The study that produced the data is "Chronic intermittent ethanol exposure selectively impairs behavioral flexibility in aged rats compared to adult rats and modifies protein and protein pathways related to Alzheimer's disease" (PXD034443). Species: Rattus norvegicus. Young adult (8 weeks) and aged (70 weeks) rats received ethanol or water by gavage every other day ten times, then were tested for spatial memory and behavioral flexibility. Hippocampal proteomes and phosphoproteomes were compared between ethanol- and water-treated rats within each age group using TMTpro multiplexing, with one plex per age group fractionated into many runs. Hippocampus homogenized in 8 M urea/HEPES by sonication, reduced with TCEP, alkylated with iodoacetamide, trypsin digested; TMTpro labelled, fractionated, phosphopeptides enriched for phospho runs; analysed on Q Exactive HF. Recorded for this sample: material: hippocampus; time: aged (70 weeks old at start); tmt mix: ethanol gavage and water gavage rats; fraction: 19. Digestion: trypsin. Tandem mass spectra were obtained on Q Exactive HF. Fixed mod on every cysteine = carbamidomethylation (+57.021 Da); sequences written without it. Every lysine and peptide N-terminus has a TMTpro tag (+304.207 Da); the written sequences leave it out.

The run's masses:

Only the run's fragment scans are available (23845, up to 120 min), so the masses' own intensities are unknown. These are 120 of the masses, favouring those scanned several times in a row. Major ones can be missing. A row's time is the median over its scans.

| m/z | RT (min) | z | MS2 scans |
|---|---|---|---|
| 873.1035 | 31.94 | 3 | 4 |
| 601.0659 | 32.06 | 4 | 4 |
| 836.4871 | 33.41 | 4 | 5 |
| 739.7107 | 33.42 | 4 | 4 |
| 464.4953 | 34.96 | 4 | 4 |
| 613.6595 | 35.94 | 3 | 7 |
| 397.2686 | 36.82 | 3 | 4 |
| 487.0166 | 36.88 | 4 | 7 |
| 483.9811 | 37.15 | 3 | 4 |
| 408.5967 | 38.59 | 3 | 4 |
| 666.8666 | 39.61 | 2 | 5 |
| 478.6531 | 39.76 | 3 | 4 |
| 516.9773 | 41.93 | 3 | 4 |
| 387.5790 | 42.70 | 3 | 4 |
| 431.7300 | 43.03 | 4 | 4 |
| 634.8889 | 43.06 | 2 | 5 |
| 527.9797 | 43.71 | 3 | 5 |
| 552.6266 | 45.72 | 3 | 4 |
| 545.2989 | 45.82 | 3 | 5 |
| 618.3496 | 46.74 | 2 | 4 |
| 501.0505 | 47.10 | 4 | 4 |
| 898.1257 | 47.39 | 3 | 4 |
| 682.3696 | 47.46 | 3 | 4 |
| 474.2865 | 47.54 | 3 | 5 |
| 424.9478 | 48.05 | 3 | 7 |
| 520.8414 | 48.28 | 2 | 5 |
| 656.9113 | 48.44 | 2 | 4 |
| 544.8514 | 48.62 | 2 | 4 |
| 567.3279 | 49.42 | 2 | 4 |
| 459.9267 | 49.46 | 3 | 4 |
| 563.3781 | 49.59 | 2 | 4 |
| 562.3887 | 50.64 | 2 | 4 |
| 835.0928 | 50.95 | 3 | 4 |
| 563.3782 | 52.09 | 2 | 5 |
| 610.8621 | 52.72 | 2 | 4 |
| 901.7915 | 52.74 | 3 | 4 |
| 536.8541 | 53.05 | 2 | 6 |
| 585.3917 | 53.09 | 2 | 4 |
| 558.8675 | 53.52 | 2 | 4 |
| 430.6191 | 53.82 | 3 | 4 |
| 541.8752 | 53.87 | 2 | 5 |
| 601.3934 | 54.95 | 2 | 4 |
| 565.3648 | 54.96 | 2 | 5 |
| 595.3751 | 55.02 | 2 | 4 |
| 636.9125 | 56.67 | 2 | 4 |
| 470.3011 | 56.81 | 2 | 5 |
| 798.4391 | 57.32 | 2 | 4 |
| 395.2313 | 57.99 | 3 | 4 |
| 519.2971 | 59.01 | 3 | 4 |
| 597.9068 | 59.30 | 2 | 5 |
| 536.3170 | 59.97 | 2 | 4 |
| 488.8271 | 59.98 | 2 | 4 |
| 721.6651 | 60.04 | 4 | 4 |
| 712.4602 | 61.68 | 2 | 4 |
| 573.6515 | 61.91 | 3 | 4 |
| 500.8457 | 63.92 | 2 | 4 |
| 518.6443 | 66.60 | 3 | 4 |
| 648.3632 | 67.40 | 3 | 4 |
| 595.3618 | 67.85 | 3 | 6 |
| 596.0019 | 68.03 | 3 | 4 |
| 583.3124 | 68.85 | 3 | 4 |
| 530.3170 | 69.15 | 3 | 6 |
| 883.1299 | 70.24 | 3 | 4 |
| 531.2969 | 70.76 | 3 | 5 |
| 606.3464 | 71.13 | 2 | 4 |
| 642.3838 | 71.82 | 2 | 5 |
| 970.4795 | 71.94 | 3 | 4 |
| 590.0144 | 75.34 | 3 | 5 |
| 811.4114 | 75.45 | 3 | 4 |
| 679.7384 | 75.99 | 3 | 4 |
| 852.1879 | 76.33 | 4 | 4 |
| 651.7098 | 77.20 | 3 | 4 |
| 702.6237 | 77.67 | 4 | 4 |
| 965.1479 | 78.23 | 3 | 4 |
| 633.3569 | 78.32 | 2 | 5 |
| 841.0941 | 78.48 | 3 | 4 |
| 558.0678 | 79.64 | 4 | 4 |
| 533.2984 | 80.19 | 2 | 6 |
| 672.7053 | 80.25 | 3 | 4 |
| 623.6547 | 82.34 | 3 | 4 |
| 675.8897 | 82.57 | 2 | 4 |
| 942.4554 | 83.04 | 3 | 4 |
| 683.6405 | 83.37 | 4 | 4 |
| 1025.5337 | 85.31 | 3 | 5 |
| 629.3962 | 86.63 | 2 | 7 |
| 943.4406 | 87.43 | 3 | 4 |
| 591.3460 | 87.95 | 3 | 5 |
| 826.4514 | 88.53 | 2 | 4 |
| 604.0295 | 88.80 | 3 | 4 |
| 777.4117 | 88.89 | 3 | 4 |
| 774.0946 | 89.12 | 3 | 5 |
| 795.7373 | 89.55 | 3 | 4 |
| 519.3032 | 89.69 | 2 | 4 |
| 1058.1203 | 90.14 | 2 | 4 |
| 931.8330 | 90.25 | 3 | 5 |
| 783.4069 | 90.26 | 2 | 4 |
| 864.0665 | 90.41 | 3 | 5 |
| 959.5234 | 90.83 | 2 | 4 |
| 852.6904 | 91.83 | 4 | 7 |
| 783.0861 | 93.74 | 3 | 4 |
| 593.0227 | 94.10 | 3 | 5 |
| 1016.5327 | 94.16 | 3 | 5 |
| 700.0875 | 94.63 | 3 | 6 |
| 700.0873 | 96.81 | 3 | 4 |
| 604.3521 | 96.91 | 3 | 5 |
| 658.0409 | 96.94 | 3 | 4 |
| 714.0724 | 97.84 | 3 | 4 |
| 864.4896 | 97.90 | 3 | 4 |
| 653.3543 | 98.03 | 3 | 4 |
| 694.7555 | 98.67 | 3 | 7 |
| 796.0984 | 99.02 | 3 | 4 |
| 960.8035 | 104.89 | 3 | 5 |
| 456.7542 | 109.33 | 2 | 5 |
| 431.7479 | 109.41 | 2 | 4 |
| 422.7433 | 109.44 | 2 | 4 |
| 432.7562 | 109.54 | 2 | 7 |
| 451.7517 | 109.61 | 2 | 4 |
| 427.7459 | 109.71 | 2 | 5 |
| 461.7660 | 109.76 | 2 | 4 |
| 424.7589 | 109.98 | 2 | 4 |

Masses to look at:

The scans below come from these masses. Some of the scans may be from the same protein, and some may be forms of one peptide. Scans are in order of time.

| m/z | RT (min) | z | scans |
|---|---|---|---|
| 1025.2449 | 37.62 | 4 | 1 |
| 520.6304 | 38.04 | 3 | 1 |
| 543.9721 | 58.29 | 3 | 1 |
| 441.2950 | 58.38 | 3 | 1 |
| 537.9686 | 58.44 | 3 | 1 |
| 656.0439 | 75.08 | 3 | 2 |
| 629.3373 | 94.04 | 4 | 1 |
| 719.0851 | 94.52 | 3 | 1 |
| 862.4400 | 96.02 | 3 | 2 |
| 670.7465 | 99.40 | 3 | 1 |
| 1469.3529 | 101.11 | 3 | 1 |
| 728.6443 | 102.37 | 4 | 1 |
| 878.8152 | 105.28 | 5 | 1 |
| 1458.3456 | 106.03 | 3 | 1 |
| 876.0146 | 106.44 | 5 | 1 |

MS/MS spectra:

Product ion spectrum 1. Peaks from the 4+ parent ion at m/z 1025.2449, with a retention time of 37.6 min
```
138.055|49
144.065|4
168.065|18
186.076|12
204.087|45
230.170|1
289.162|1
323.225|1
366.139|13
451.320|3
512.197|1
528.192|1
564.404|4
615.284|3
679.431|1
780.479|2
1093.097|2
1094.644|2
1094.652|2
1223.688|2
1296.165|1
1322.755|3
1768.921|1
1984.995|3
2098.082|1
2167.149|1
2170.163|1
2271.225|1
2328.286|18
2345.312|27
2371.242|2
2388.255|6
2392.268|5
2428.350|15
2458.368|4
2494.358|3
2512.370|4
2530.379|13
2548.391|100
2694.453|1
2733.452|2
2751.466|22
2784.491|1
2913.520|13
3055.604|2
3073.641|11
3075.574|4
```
Peptide call: NQKDEVNETDLK plus an N-glycan near 1753 Da; its composition is open
P(correct): 90%
Peak identities:
HexNAc fragment oxonium	138.055
HexNAc fragment oxonium	144.065
HexNAc-2H2O oxonium	168.065
HexNAc-H2O oxonium	186.076
HexNAc oxonium	204.087
HexHexNAc oxonium	366.139
y1	451.320
HexHexNAcFuc oxonium	512.197
Hex2HexNAc oxonium	528.192
y2	564.404
y3	679.431
y4	780.479
b4	1094.644
b5	1223.688
b6	1322.755
Y0	2345.312
Y1	2548.391
Y1+Fuc	2694.453
Y2	2751.466
Y3	2913.520
Y4	3075.574

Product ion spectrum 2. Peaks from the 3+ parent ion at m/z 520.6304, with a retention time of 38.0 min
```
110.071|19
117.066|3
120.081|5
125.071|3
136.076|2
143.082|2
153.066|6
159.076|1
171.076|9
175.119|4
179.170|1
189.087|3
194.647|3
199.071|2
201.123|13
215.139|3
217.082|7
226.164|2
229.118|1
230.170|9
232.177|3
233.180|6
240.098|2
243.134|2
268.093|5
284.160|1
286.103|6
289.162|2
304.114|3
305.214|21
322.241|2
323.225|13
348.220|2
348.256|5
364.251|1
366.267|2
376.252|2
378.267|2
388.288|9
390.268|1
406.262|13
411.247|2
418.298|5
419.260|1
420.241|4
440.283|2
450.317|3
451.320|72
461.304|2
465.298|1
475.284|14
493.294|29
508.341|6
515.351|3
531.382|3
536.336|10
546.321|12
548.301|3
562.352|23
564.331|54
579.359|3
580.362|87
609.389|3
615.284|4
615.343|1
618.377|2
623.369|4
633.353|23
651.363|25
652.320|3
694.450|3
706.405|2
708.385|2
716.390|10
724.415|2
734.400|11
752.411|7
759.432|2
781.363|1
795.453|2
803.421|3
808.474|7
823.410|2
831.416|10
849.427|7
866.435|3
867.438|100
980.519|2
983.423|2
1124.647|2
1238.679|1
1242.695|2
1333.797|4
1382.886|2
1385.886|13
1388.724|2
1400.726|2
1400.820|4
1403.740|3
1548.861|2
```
Peptide call: TSASTDIEK
P(correct): 99%
Peak identities:
int SA	159.076
int ST-H2O	171.076
int ST	189.087
int TD-H2O	199.071
int DI-CO	201.123
int IE-CO	215.139
int TD	217.082
y1(2+)	226.164
int DI	229.118
int IE	243.134
int STD-H2O	286.103
int STD	304.114
whole tag	305.214
a1	378.267
b1	406.262
y1	451.320
a2	465.298
b2-H2O	475.284
b2	493.294
a3	536.336
b3-H2O	546.321
y2-H2O	562.352
b3	564.331
y2	580.362
a4	623.369
b4-H2O	633.353
b4	651.363
a5	724.415
b5-H2O	734.400
b5	752.411
y4	808.474
b6-H2O	849.427
b6	867.438
b7	980.519

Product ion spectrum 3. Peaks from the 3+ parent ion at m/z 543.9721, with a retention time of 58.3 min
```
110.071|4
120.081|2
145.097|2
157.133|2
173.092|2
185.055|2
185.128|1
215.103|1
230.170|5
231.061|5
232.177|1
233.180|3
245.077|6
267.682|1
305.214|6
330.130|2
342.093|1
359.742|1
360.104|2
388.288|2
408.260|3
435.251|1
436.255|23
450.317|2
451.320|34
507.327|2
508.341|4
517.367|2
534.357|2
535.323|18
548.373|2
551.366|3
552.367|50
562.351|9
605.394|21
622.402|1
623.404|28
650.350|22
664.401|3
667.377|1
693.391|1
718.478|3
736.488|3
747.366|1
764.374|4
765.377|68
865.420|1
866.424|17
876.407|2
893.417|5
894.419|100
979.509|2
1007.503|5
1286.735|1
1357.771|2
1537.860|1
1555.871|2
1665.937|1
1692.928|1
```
Peptide call: MVDDELATK
P(correct): 99%
Peak identities:
int AT-CO	145.097
int LA-CO	157.133
int AT	173.092
int LA	185.128
int VD	215.103
int DD	231.061
int DE	245.077
y2-H2O(2+)	267.682
whole tag	305.214
int VDD	330.130
int DDE-H2O	342.093
y4-H2O(2+)	359.742
int DDE	360.104
a1	408.260
b1	436.255
y1	451.320
a2	507.327
y2-H2O	534.357
b2	535.323
y2	552.367
y3-H2O	605.394
y3	623.404
b3	650.350
y4-H2O	718.478
y4	736.488
b4-H2O	747.366
b4	765.377
a5	866.424
b5-H2O	876.407
b5	894.419
a6	979.509
b6	1007.503

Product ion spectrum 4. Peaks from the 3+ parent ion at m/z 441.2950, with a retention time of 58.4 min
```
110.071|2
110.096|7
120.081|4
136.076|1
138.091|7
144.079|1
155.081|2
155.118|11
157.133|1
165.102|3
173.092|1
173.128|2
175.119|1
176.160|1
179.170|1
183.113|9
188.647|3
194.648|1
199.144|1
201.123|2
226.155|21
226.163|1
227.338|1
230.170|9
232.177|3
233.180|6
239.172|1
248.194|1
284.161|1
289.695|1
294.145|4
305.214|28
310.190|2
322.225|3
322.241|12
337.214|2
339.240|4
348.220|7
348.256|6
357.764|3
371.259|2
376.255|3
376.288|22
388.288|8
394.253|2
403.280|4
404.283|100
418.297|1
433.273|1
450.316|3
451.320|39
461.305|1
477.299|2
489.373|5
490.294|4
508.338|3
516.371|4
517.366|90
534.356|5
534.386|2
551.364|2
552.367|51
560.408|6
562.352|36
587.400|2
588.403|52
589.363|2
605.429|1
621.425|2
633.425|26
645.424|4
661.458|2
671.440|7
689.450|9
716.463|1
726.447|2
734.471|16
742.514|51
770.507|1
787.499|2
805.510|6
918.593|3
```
Peptide call: none found

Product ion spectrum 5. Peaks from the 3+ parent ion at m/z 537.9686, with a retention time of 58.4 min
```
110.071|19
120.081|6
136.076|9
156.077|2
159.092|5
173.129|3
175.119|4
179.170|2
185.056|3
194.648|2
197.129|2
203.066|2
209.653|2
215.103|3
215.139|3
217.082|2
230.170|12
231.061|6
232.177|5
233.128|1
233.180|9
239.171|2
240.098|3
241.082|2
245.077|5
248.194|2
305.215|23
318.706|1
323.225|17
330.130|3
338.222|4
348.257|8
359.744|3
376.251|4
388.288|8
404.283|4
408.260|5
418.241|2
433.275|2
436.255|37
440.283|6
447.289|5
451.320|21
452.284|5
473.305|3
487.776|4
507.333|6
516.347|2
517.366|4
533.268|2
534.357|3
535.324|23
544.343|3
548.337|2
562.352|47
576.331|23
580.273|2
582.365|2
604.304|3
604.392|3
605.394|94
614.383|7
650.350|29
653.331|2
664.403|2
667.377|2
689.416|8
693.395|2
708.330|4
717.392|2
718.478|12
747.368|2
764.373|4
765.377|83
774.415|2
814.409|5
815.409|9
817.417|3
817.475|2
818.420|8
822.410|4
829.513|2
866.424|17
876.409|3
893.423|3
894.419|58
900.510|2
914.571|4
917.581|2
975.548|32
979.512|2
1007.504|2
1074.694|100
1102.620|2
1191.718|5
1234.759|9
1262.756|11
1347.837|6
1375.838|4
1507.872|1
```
Relative to scan 3, the neutral mass is about 18.01 Da lighter. Shared peaks include that scan's b1, b2, b3, b4, b5, b6 and y1. Shifted by that mass: scan 3's y2 to 534.357, y3 to 605.394, y4 to 718.478.
Peptide call: MVDDELAT[Dehydrated]K
P(correct): 90%
Peak identities:
int DD-CO	203.066
int VD	215.103
int DE-CO	217.082
int DD	231.061
int DE	245.077
whole tag	305.215
int VDD	330.130
y4(2+)	359.744
a1	408.260
b1	436.255
y1	451.320
a2	507.333
y2-H2O	516.347
y2	534.357
b2	535.324
y3	605.394
b3	650.350
y4	718.478
b4-H2O	747.368
b4	765.377
y5-H2O	829.513
a5	866.424
b5-H2O	876.409
b5	894.419
a6	979.512
b6	1007.504

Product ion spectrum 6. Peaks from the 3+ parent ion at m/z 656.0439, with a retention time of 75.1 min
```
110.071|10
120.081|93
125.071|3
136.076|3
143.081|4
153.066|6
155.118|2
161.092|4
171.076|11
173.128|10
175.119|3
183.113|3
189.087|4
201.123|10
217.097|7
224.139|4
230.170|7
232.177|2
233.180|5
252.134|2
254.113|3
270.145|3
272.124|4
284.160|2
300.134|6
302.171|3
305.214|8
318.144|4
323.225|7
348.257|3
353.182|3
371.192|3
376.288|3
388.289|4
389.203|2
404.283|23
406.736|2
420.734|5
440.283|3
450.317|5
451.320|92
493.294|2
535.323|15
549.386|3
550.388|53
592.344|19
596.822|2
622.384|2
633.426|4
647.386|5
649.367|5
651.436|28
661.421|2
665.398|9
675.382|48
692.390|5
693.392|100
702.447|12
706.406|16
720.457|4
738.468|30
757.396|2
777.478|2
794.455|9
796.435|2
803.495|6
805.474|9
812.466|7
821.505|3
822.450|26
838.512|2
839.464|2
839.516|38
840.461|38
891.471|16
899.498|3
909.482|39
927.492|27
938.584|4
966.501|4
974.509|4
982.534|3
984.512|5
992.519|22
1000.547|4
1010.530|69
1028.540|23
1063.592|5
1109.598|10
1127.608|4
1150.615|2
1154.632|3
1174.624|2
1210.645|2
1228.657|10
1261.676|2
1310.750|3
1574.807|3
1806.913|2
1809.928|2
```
Peptide call: VMGTFSTVTSTVK
P(correct): 99%
Peak identities:
imm F	120.081
int ST-CO	161.092
int ST-H2O	171.076
int TV-CO	173.128
int TV-H2O	183.113
int ST	189.087
int TV	201.123
int TVT-H2O	284.160
int TVT	302.171
whole tag	305.214
a1	376.288
int STVT	389.203
b1	404.283
y1	451.320
b2	535.323
y2	550.388
b3	592.344
y3-H2O	633.426
y3	651.436
a4	665.398
b4-H2O	675.382
b4	693.392
y4-H2O	720.457
y4	738.468
a5	812.466
y5-H2O	821.505
b5-H2O	822.450
y5	839.516
b5	840.461
a6	899.498
b6-H2O	909.482
b6	927.492
y6	938.584
a7	1000.547
b7-H2O	1010.530
b7	1028.540
b8-H2O	1109.598
b8	1127.608
b9-H2O	1210.645
b9	1228.657

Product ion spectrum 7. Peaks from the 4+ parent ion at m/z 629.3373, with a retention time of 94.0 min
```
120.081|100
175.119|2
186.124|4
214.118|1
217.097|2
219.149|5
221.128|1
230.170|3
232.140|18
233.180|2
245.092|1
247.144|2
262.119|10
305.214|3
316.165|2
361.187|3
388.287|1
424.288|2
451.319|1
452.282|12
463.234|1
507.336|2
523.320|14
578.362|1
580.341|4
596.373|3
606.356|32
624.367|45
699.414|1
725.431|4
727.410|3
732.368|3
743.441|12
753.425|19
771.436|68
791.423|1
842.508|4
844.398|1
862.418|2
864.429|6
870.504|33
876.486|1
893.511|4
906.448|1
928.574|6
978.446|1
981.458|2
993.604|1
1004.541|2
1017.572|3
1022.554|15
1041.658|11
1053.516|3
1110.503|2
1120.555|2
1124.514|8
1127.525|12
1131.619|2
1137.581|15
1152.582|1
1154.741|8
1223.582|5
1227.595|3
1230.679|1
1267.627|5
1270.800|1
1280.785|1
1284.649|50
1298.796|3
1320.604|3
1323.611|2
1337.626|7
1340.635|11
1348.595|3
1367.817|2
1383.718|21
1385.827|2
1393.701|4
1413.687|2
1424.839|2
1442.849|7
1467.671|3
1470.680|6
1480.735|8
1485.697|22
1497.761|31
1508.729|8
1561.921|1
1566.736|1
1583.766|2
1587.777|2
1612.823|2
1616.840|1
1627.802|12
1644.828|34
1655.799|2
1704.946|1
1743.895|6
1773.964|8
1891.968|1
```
Peptide call: FATFVFNVFDENKDGR
P(correct): 99%
Peak identities:
imm F	120.081
y1	175.119
int NV-CO	186.124
int NV	214.118
int FV-CO	219.149
y2	232.140
int FV	247.144
int FN	262.119
whole tag	305.214
int VFN	361.187
a1	424.288
b1	452.282
b2	523.320
a3	596.373
b3-H2O	606.356
b3	624.367
a4	743.441
b4-H2O	753.425
b4	771.436
int DENK	791.423
a5	842.508
b5	870.504
y5-NH3	876.486
y5	893.511
y6-H2O	1004.541
b6	1017.572
y6	1022.554
y7-NH3	1120.555
b7	1131.619
y7	1137.581
b8	1230.679
y8-NH3	1267.627
y8	1284.649
y9	1383.718
y10-NH3	1480.735
y10	1497.761
y11-NH3	1627.802
y11	1644.828
y12	1743.895

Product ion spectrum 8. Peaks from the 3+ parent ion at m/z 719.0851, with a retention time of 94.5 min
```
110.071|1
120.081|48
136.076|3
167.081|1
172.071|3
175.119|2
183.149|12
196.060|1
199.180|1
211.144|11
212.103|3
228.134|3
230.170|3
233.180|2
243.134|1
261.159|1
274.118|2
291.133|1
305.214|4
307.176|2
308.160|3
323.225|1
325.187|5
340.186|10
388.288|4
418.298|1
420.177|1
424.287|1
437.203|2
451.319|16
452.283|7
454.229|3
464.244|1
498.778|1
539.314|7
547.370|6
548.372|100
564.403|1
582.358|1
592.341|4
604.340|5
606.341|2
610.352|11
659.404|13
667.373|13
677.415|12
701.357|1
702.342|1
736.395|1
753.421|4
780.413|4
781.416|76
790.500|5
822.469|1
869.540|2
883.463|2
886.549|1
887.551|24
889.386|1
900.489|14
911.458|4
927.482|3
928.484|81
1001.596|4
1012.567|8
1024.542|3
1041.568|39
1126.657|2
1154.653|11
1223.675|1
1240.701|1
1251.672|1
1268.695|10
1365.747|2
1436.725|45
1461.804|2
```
Peptide call: FSAGNFLINPLEPK
P(correct): 99%
Peak identities:
imm F	120.081
int GN	172.071
int PL-CO	183.149
int PL	211.144
int NP	212.103
int IN	228.134
int LE	243.134
int FL	261.159
whole tag	305.214
int INP	325.187
int PLE	340.186
a1	424.287
y1	451.319
b1	452.283
int NPLE	454.229
b2	539.314
y2	548.372
a3	582.358
b3-H2O	592.341
b3	610.352
y3-H2O	659.404
b4	667.373
y3	677.415
a5	753.421
b5	781.416
y4	790.500
y5-H2O	869.540
y5	887.551
a6	900.489
b6-NH3	911.458
b6	928.484
y6	1001.596
b7-NH3	1024.542
b7	1041.568
a8	1126.657
b8	1154.653
a9	1240.701
b9-NH3	1251.672
b9	1268.695
b10	1365.747
b11-NH3	1461.804

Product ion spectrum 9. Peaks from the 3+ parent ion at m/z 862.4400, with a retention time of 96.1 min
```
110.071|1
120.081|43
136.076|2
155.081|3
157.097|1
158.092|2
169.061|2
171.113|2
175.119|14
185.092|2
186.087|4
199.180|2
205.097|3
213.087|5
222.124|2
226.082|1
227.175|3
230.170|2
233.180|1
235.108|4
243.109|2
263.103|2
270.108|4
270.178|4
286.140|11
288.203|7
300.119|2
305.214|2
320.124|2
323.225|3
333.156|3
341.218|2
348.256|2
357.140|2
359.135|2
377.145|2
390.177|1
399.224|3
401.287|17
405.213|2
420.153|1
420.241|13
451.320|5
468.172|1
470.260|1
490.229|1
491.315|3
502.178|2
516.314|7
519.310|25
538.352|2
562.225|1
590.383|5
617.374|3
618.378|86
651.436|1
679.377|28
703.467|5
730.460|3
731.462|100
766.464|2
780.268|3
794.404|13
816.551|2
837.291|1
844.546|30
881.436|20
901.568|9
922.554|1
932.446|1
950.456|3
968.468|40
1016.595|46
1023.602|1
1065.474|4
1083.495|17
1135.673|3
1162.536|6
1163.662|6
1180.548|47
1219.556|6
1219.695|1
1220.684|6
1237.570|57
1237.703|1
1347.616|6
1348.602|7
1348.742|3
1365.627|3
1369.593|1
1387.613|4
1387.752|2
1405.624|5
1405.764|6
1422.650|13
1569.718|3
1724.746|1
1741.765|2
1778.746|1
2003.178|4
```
Peptide call: DVVILGDFGQGPDSSDYDILR
P(correct): 99%
Peak identities:
imm F	120.081
imm Y	136.076
int GP	155.081
y1-NH3	158.092
int LG	171.113
y1	175.119
int PD-CO	185.092
int GQ	186.087
int IL-CO	199.180
int FG	205.097
int PD	213.087
int IL	227.175
int DF-CO	235.108
int GQG	243.109
int DF	263.103
int GPD	270.108
int LGD	286.140
y2	288.203
int PDS	300.119
whole tag	305.214
int GDF	320.124
int FGQ	333.156
int GPDS	357.140
int GDFG	377.145
int FGQG	390.177
int ILGD	399.224
y3	401.287
b1	420.241
a2	491.315
int PDSSD	502.178
y4	516.314
b2	519.310
a3	590.383
b3	618.378
y5	679.377
a4	703.467
b4	731.462
y6	794.404
a5	816.551
b5	844.546
y7	881.436
b6	901.568
y8-H2O	950.456
y8	968.468
b7	1016.595
y9	1083.495
a8	1135.673
y10-H2O	1162.536
b8	1163.662
y10	1180.548
y11-H2O	1219.556
b9	1220.684
y11	1237.570
y12-H2O	1347.616
y12-NH3	1348.602
b10	1348.742
y12	1365.627
b11-H2O	1387.752
y13-NH3	1405.624
b11	1405.764
y13	1422.650
y14	1569.718
y16-NH3	1724.746
y16	1741.765

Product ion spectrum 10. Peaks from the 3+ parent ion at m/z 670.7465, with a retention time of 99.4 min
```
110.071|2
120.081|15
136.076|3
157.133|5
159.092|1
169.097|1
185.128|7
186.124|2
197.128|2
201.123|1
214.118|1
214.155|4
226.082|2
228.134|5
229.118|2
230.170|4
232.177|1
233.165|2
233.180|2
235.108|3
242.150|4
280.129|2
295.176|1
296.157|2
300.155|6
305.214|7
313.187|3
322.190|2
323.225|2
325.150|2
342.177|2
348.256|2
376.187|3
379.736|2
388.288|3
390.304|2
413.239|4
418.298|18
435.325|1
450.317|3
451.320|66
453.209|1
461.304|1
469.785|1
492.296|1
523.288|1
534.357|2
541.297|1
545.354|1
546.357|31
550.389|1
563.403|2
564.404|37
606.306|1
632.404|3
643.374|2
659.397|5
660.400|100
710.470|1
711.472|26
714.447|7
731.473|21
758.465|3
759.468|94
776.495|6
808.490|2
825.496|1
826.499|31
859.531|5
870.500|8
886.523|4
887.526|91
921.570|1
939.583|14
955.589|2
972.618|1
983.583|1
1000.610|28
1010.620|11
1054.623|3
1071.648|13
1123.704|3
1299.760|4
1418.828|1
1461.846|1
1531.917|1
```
Peptide call: LQNVQIALDFLK
P(correct): 99%
Peak identities:
imm F	120.081
int IA-CO	157.133
int IA	185.128
int NV-CO	186.124
int LD-CO	201.123
int NV	214.118
int QI-CO	214.155
int VQ	228.134
int LD	229.118
int QI	242.150
int ALD	300.155
whole tag	305.214
int QIA	313.187
int QNV	342.177
int LDF	376.187
a1	390.304
int IALD	413.239
b1	418.298
y1	451.320
b2	546.357
y2	564.404
a3	632.404
b3-NH3	643.374
b3	660.400
y3	711.472
a4	731.473
b4	759.468
y4-H2O	808.490
y4	826.499
a5	859.531
b5-NH3	870.500
b5	887.526
y5-H2O	921.570
y5	939.583
a6	972.618
b6-NH3	983.583
b6	1000.610
y6	1010.620
b7-NH3	1054.623
b7	1071.648
y7	1123.704
b9	1299.760

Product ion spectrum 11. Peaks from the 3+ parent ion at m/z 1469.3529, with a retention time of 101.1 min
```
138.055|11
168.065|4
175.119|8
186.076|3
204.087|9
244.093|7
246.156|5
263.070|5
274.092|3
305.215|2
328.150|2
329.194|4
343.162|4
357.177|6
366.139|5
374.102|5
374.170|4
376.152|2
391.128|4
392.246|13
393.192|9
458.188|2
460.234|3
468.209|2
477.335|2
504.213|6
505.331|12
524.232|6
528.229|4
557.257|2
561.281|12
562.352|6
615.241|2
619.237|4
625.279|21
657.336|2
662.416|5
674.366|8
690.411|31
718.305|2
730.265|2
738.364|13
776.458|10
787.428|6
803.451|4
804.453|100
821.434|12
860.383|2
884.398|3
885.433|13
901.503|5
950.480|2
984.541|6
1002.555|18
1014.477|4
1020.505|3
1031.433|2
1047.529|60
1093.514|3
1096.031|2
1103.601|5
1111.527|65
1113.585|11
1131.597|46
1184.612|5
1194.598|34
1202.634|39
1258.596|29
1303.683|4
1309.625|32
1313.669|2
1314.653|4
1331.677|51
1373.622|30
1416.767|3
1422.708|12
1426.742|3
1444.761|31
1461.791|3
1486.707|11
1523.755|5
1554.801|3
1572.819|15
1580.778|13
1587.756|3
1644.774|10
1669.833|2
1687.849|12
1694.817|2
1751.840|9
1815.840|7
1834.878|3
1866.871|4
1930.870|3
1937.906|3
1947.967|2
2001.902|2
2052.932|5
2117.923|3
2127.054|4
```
Peptide call: SLGQNPTEAELQDM[Oxidation]INEVDADGNGTIDFPEFLTMM[Oxidation]AR
P(correct): 95%
Peak identities:
y1	175.119
int QD	244.093
y2	246.156
int DM[Oxidation]	263.070
whole tag	305.215
int PTE	328.150
y3-CH4SO	329.194
int NEV	343.162
int LQD	357.177
int FPE	374.170
int DM[Oxidation]I	376.152
int QDM[Oxidation]	391.128
b1	392.246
y3	393.192
int NEVD	458.188
y4-CH4SO	460.234
a2	477.335
int LQDM[Oxidation]	504.213
b2	505.331
y4	524.232
int PTEAE	528.229
y5-CH4SO	561.281
b3	562.352
y5	625.279
a4	662.416
y6-CH4SO	674.366
b4	690.411
y6	738.364
a5	776.458
b5-NH3	787.428
b5	804.453
y7-CH4SO	821.434
y7	885.433
b6	901.503
y8-CH4SO	950.480
b7-H2O	984.541
b7	1002.555
y8	1014.477
y9-CH4SO	1047.529
y9-H2O	1093.514
a8	1103.601
y9	1111.527
b8-H2O	1113.585
b8	1131.597
y10-CH4SO	1194.598
b9	1202.634
y10	1258.596
a10	1303.683
y11-CH4SO	1309.625
b10-H2O	1313.669
b10-NH3	1314.653
b10	1331.677
y11	1373.622
a11	1416.767
y12-CH4SO	1422.708
b11-H2O	1426.742
b11	1444.761
y12	1486.707
y13-CH4SO	1523.755
b12-H2O	1554.801
b12	1572.819
y14-CH4SO	1580.778
y13	1587.756
y14	1644.774
b13-H2O	1669.833
b13	1687.849
y15-CH4SO	1694.817
y16-CH4SO	1751.840
y16	1815.840
b14	1834.878
y17-CH4SO	1866.871
y17	1930.870
y18-CH4SO	1937.906
b15	1947.967
y18	2001.902
y19-CH4SO	2052.932
b17-CH4SO	2127.054

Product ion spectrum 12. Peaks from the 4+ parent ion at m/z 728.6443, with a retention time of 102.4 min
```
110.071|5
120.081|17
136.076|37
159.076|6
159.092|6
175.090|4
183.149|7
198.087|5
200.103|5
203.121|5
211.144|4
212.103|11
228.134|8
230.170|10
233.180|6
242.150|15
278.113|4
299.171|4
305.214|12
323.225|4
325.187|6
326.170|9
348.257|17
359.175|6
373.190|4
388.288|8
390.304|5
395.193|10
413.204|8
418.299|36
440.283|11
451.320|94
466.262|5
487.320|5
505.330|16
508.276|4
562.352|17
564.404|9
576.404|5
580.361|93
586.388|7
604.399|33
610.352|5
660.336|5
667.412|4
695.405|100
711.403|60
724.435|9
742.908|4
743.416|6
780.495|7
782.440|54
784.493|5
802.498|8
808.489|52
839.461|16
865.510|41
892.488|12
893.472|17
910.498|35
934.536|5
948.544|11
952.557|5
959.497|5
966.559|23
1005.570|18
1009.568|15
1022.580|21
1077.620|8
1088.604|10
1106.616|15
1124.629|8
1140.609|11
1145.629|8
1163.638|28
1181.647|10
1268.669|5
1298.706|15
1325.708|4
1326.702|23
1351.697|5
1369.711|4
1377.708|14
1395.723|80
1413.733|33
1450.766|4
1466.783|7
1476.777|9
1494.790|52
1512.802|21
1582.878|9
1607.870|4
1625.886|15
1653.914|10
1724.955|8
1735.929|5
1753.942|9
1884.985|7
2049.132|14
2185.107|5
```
Peptide call: IYNLGTGTGYSVLQMVQAMEK
P(correct): 99%
Peak identities:
imm Y	136.076
int GT	159.076
int QA	200.103
int NL	228.134
int LQ	242.150
int YN	278.113
int VQA	299.171
whole tag	305.214
int QMV	359.175
int LQM	373.190
a1	390.304
b1	418.299
y1	451.320
y2-H2O	562.352
y2	580.361
a3	667.412
b3	695.405
y3	711.403
a4	780.495
y4	782.440
b4	808.489
b5	865.510
y5-H2O	892.488
y5-NH3	893.472
y5	910.498
b6-H2O	948.544
b6	966.559
b7-H2O	1005.570
y6	1009.568
b8-H2O	1106.616
b8	1124.629
y7	1140.609
b9-H2O	1163.638
b9	1181.647
y8	1268.669
b10-H2O	1326.702
b11-H2O	1413.733
b12-H2O	1512.802
b13-H2O	1625.886
b14-H2O	1753.942
b15-H2O	1884.985

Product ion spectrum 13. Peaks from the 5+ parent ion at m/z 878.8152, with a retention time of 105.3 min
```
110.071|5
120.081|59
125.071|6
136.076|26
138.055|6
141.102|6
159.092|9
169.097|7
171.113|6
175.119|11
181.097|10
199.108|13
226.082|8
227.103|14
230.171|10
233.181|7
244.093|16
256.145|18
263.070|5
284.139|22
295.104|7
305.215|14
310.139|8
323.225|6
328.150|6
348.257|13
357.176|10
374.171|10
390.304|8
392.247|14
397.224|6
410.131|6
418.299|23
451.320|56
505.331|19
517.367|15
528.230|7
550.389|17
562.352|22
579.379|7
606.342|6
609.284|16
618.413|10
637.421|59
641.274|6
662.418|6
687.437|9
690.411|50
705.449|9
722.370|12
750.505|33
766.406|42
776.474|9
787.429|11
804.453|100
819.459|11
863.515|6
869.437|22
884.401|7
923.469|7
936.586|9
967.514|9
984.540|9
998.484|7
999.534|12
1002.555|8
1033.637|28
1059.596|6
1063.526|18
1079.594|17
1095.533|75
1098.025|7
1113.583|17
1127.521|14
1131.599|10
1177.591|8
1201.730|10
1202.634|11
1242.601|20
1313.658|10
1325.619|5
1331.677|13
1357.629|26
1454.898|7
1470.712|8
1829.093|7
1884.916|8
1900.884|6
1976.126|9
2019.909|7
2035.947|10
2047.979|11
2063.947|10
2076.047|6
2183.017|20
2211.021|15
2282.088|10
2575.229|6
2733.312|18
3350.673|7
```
Against scan 11, the neutral mass is about 16.00 Da lighter. Recurring here: scan 11's b3, b4, b5, b7, b8, b9, b10 and y1. Shifted by that mass: that scan's y5 to 609.284, y6 to 722.370, y7 to 869.437, y8 to 998.484, y9 to 1095.533.
Peptide call: SLGQNPTEAELQDM[Oxidation]INEVDADGNGTIDFPEFLTMMAR
P(correct): 99%
Peak identities:
imm F	120.081
y1	175.119
int ADG	244.093
whole tag	305.215
int PTE-H2O	310.139
int PTE	328.150
int LQD	357.176
int FPE	374.171
b1	392.247
b2	505.331
int PTEAE	528.230
b3	562.352
y5	609.284
a4	662.418
b4	690.411
y6	722.370
b5-NH3	787.429
b5	804.453
y7	869.437
b7-H2O	984.540
y8	998.484
b7	1002.555
y9	1095.533
b8-H2O	1113.583
b8	1131.599
b9	1202.634
y10	1242.601
b10-H2O	1313.658
b10	1331.677
y11	1357.629
y12	1470.712

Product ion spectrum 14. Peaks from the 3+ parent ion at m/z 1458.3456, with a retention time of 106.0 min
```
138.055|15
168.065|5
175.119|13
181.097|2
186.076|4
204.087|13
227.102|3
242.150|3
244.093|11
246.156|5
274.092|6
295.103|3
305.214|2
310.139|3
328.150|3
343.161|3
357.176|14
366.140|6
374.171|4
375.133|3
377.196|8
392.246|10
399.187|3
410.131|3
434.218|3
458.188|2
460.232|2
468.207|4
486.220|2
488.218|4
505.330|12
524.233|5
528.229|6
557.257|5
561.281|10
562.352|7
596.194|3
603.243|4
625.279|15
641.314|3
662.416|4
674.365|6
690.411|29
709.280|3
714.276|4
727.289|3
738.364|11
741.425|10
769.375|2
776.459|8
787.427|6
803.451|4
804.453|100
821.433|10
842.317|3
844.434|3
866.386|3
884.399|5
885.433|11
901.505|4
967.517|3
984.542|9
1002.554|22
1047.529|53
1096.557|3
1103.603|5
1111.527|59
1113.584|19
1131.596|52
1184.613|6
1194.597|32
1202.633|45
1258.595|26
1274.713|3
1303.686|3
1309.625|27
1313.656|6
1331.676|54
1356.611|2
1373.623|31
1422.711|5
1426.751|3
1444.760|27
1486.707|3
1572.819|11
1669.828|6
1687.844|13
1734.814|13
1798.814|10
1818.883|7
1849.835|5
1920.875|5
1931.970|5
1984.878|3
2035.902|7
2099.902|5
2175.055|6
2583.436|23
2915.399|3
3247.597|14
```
Against scan 13, this peptide measures about 17.02 Da lighter. Shared peaks include scan 13's b3, b4, b5, b7, b8, b9, b10 and y1.
Peptide call: SLGQNPTEAELQDMINEVDADGN[Ammonia-loss]GTIDFPEFLTM[Oxidation]MAR
P(correct): 65%
Peak identities:
y1	175.119
int PE	227.102
int LQ	242.150
int QD	244.093
y2	246.156
whole tag	305.214
int PTE-H2O	310.139
int PTE	328.150
int NEV	343.161
int LQD	357.176
int FPE	374.171
int QDM	375.133
y3	377.196
b1	392.246
int PTEA	399.187
y7-H2O(2+)	434.218
int NEVD	458.188
y4-CH4SO	460.232
int ELQD	486.220
int LQDM	488.218
b2	505.330
y4	524.233
int PTEAE	528.229
y5-CH4SO	561.281
b3	562.352
y5	625.279
int PTEAEL	641.314
a4	662.416
y6-CH4SO	674.365
b4	690.411
y6	738.364
a5	776.459
b5-NH3	787.427
b5	804.453
y7-CH4SO	821.433
y7	885.433
b6	901.505
b7-H2O	984.542
b7	1002.554
y9-CH4SO	1047.529
a8	1103.603
y9	1111.527
b8-H2O	1113.584
b8	1131.596
b9-H2O	1184.613
y10-CH4SO	1194.597
b9	1202.633
y10	1258.595
a10	1303.686
y11-CH4SO	1309.625
b10-H2O	1313.656
b10	1331.676
y11	1373.623
y12-CH4SO	1422.711
b11-H2O	1426.751
b11	1444.760
y12	1486.707
b12	1572.819
b13-H2O	1669.828
b13	1687.844
y16-CH4SO	1734.814
y16	1798.814
b14	1818.883
y17-CH4SO	1849.835
y18-CH4SO	1920.875
b15	1931.970
y18	1984.878
y19-CH4SO	2035.902
y19	2099.902
b17	2175.055

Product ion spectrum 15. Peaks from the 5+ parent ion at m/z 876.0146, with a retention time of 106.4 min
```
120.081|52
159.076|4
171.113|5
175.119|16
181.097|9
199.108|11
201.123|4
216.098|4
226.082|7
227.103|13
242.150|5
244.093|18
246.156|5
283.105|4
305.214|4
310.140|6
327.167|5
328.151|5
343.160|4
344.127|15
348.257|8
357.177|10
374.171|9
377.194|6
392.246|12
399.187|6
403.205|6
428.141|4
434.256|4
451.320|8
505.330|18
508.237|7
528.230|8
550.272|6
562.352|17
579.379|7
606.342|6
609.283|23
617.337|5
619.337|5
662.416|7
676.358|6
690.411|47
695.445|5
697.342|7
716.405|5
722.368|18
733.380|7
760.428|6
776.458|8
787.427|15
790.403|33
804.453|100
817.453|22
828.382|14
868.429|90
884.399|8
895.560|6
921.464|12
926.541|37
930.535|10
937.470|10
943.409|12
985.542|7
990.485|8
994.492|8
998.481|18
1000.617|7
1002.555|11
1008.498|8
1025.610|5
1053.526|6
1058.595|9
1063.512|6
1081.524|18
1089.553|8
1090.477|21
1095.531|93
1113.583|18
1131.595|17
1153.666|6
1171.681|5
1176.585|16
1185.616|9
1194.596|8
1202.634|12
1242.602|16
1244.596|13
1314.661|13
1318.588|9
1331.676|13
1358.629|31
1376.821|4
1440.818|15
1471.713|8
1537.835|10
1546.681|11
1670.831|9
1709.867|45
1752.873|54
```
Peptide call: SLGQNPTEAELQDMINEVDADGN[Deamidated]GTIDFPEFLTMMAR picked at isotope +1
P(correct): 70%
Alternative assignments: SLGQNPTEAELQDMIN[Deamidated]EVDADGNGTIDFPEFLTMMAR picked at isotope +1, 15%
Peak identities under the best match:
imm F	120.081
int GT	159.076
int LG	171.113
y1	175.119
int PT-H2O	181.097
int PT	199.108
int QD-CO	216.098
int PE	227.103
int LQ	242.150
int QD	244.093
y2	246.156
whole tag	305.214
int PTE-H2O	310.140
int PTE	328.151
int NEV	343.160
int LQD	357.177
int FPE	374.171
y3	377.194
b1	392.246
int PTEA	399.187
b2	505.330
y4	508.237
int PTEAE	528.230
b3	562.352
y5	609.283
a4	662.416
b4	690.411
y6	722.368
a5	776.458
b5-NH3	787.427
b5	804.453
y8	998.481
b7	1002.555
y9	1095.531
b8-H2O	1113.583
b8	1131.595
b9-NH3	1185.616
b9	1202.634
y10	1242.602
b10-NH3	1314.661
b10	1331.676
b13-NH3	1670.831

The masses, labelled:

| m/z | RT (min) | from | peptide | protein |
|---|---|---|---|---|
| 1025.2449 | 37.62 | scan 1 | NQKDEVNETDLK with an N-glycan of about 1753 Da, composition not settled | Slc3a2 |
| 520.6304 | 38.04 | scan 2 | TSASTDIEK | Macf1 |
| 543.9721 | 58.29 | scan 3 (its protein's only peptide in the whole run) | MVDDELATK | Pdhx (rests on one peptide) |
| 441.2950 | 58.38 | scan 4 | unknown | - |
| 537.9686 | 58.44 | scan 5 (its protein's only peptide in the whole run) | MVDDELAT[Dehydrated]K | Pdhx (rests on one peptide) |
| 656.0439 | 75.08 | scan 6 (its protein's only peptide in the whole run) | VMGTFSTVTSTVK | Srpra (rests on one peptide) |
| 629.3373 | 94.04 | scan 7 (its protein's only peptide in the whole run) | FATFVFNVFDENKDGR | Ncs1 (rests on one peptide) |
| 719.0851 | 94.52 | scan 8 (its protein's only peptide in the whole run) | FSAGNFLINPLEPK | Srpk1 (rests on one peptide) |
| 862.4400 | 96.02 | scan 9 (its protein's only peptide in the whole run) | DVVILGDFGQGPDSSDYDILR | Eepd1 (rests on one peptide) |
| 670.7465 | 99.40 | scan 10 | LQNVQIALDFLK | Macf1 |
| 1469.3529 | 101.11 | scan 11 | SLGQNPTEAELQDM[Oxidation]INEVDADGNGTIDFPEFLTMM[Oxidation]AR | Calm1 |
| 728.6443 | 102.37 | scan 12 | IYNLGTGTGYSVLQMVQAMEK | Gale |
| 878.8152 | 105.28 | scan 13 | SLGQNPTEAELQDM[Oxidation]INEVDADGNGTIDFPEFLTMMAR | Calm1 |
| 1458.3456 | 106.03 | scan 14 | SLGQNPTEAELQDMINEVDADGN[Ammonia-loss]GTIDFPEFLTM[Oxidation]MAR (uncertain) | Calm1, if the peptide is right |
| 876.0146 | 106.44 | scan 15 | SLGQNPTEAELQDMINEVDADGN[Deamidated]GTIDFPEFLTMMAR picked at isotope +1 (uncertain) | Calm1 |

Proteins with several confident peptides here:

- Scans 2 and 10: 2 peptides of Microtubule-actin cross-linking factor 1 (Macf1, D3ZHV2). These scans cover residues 136-147 and 1454-1462 of its 5430 residues.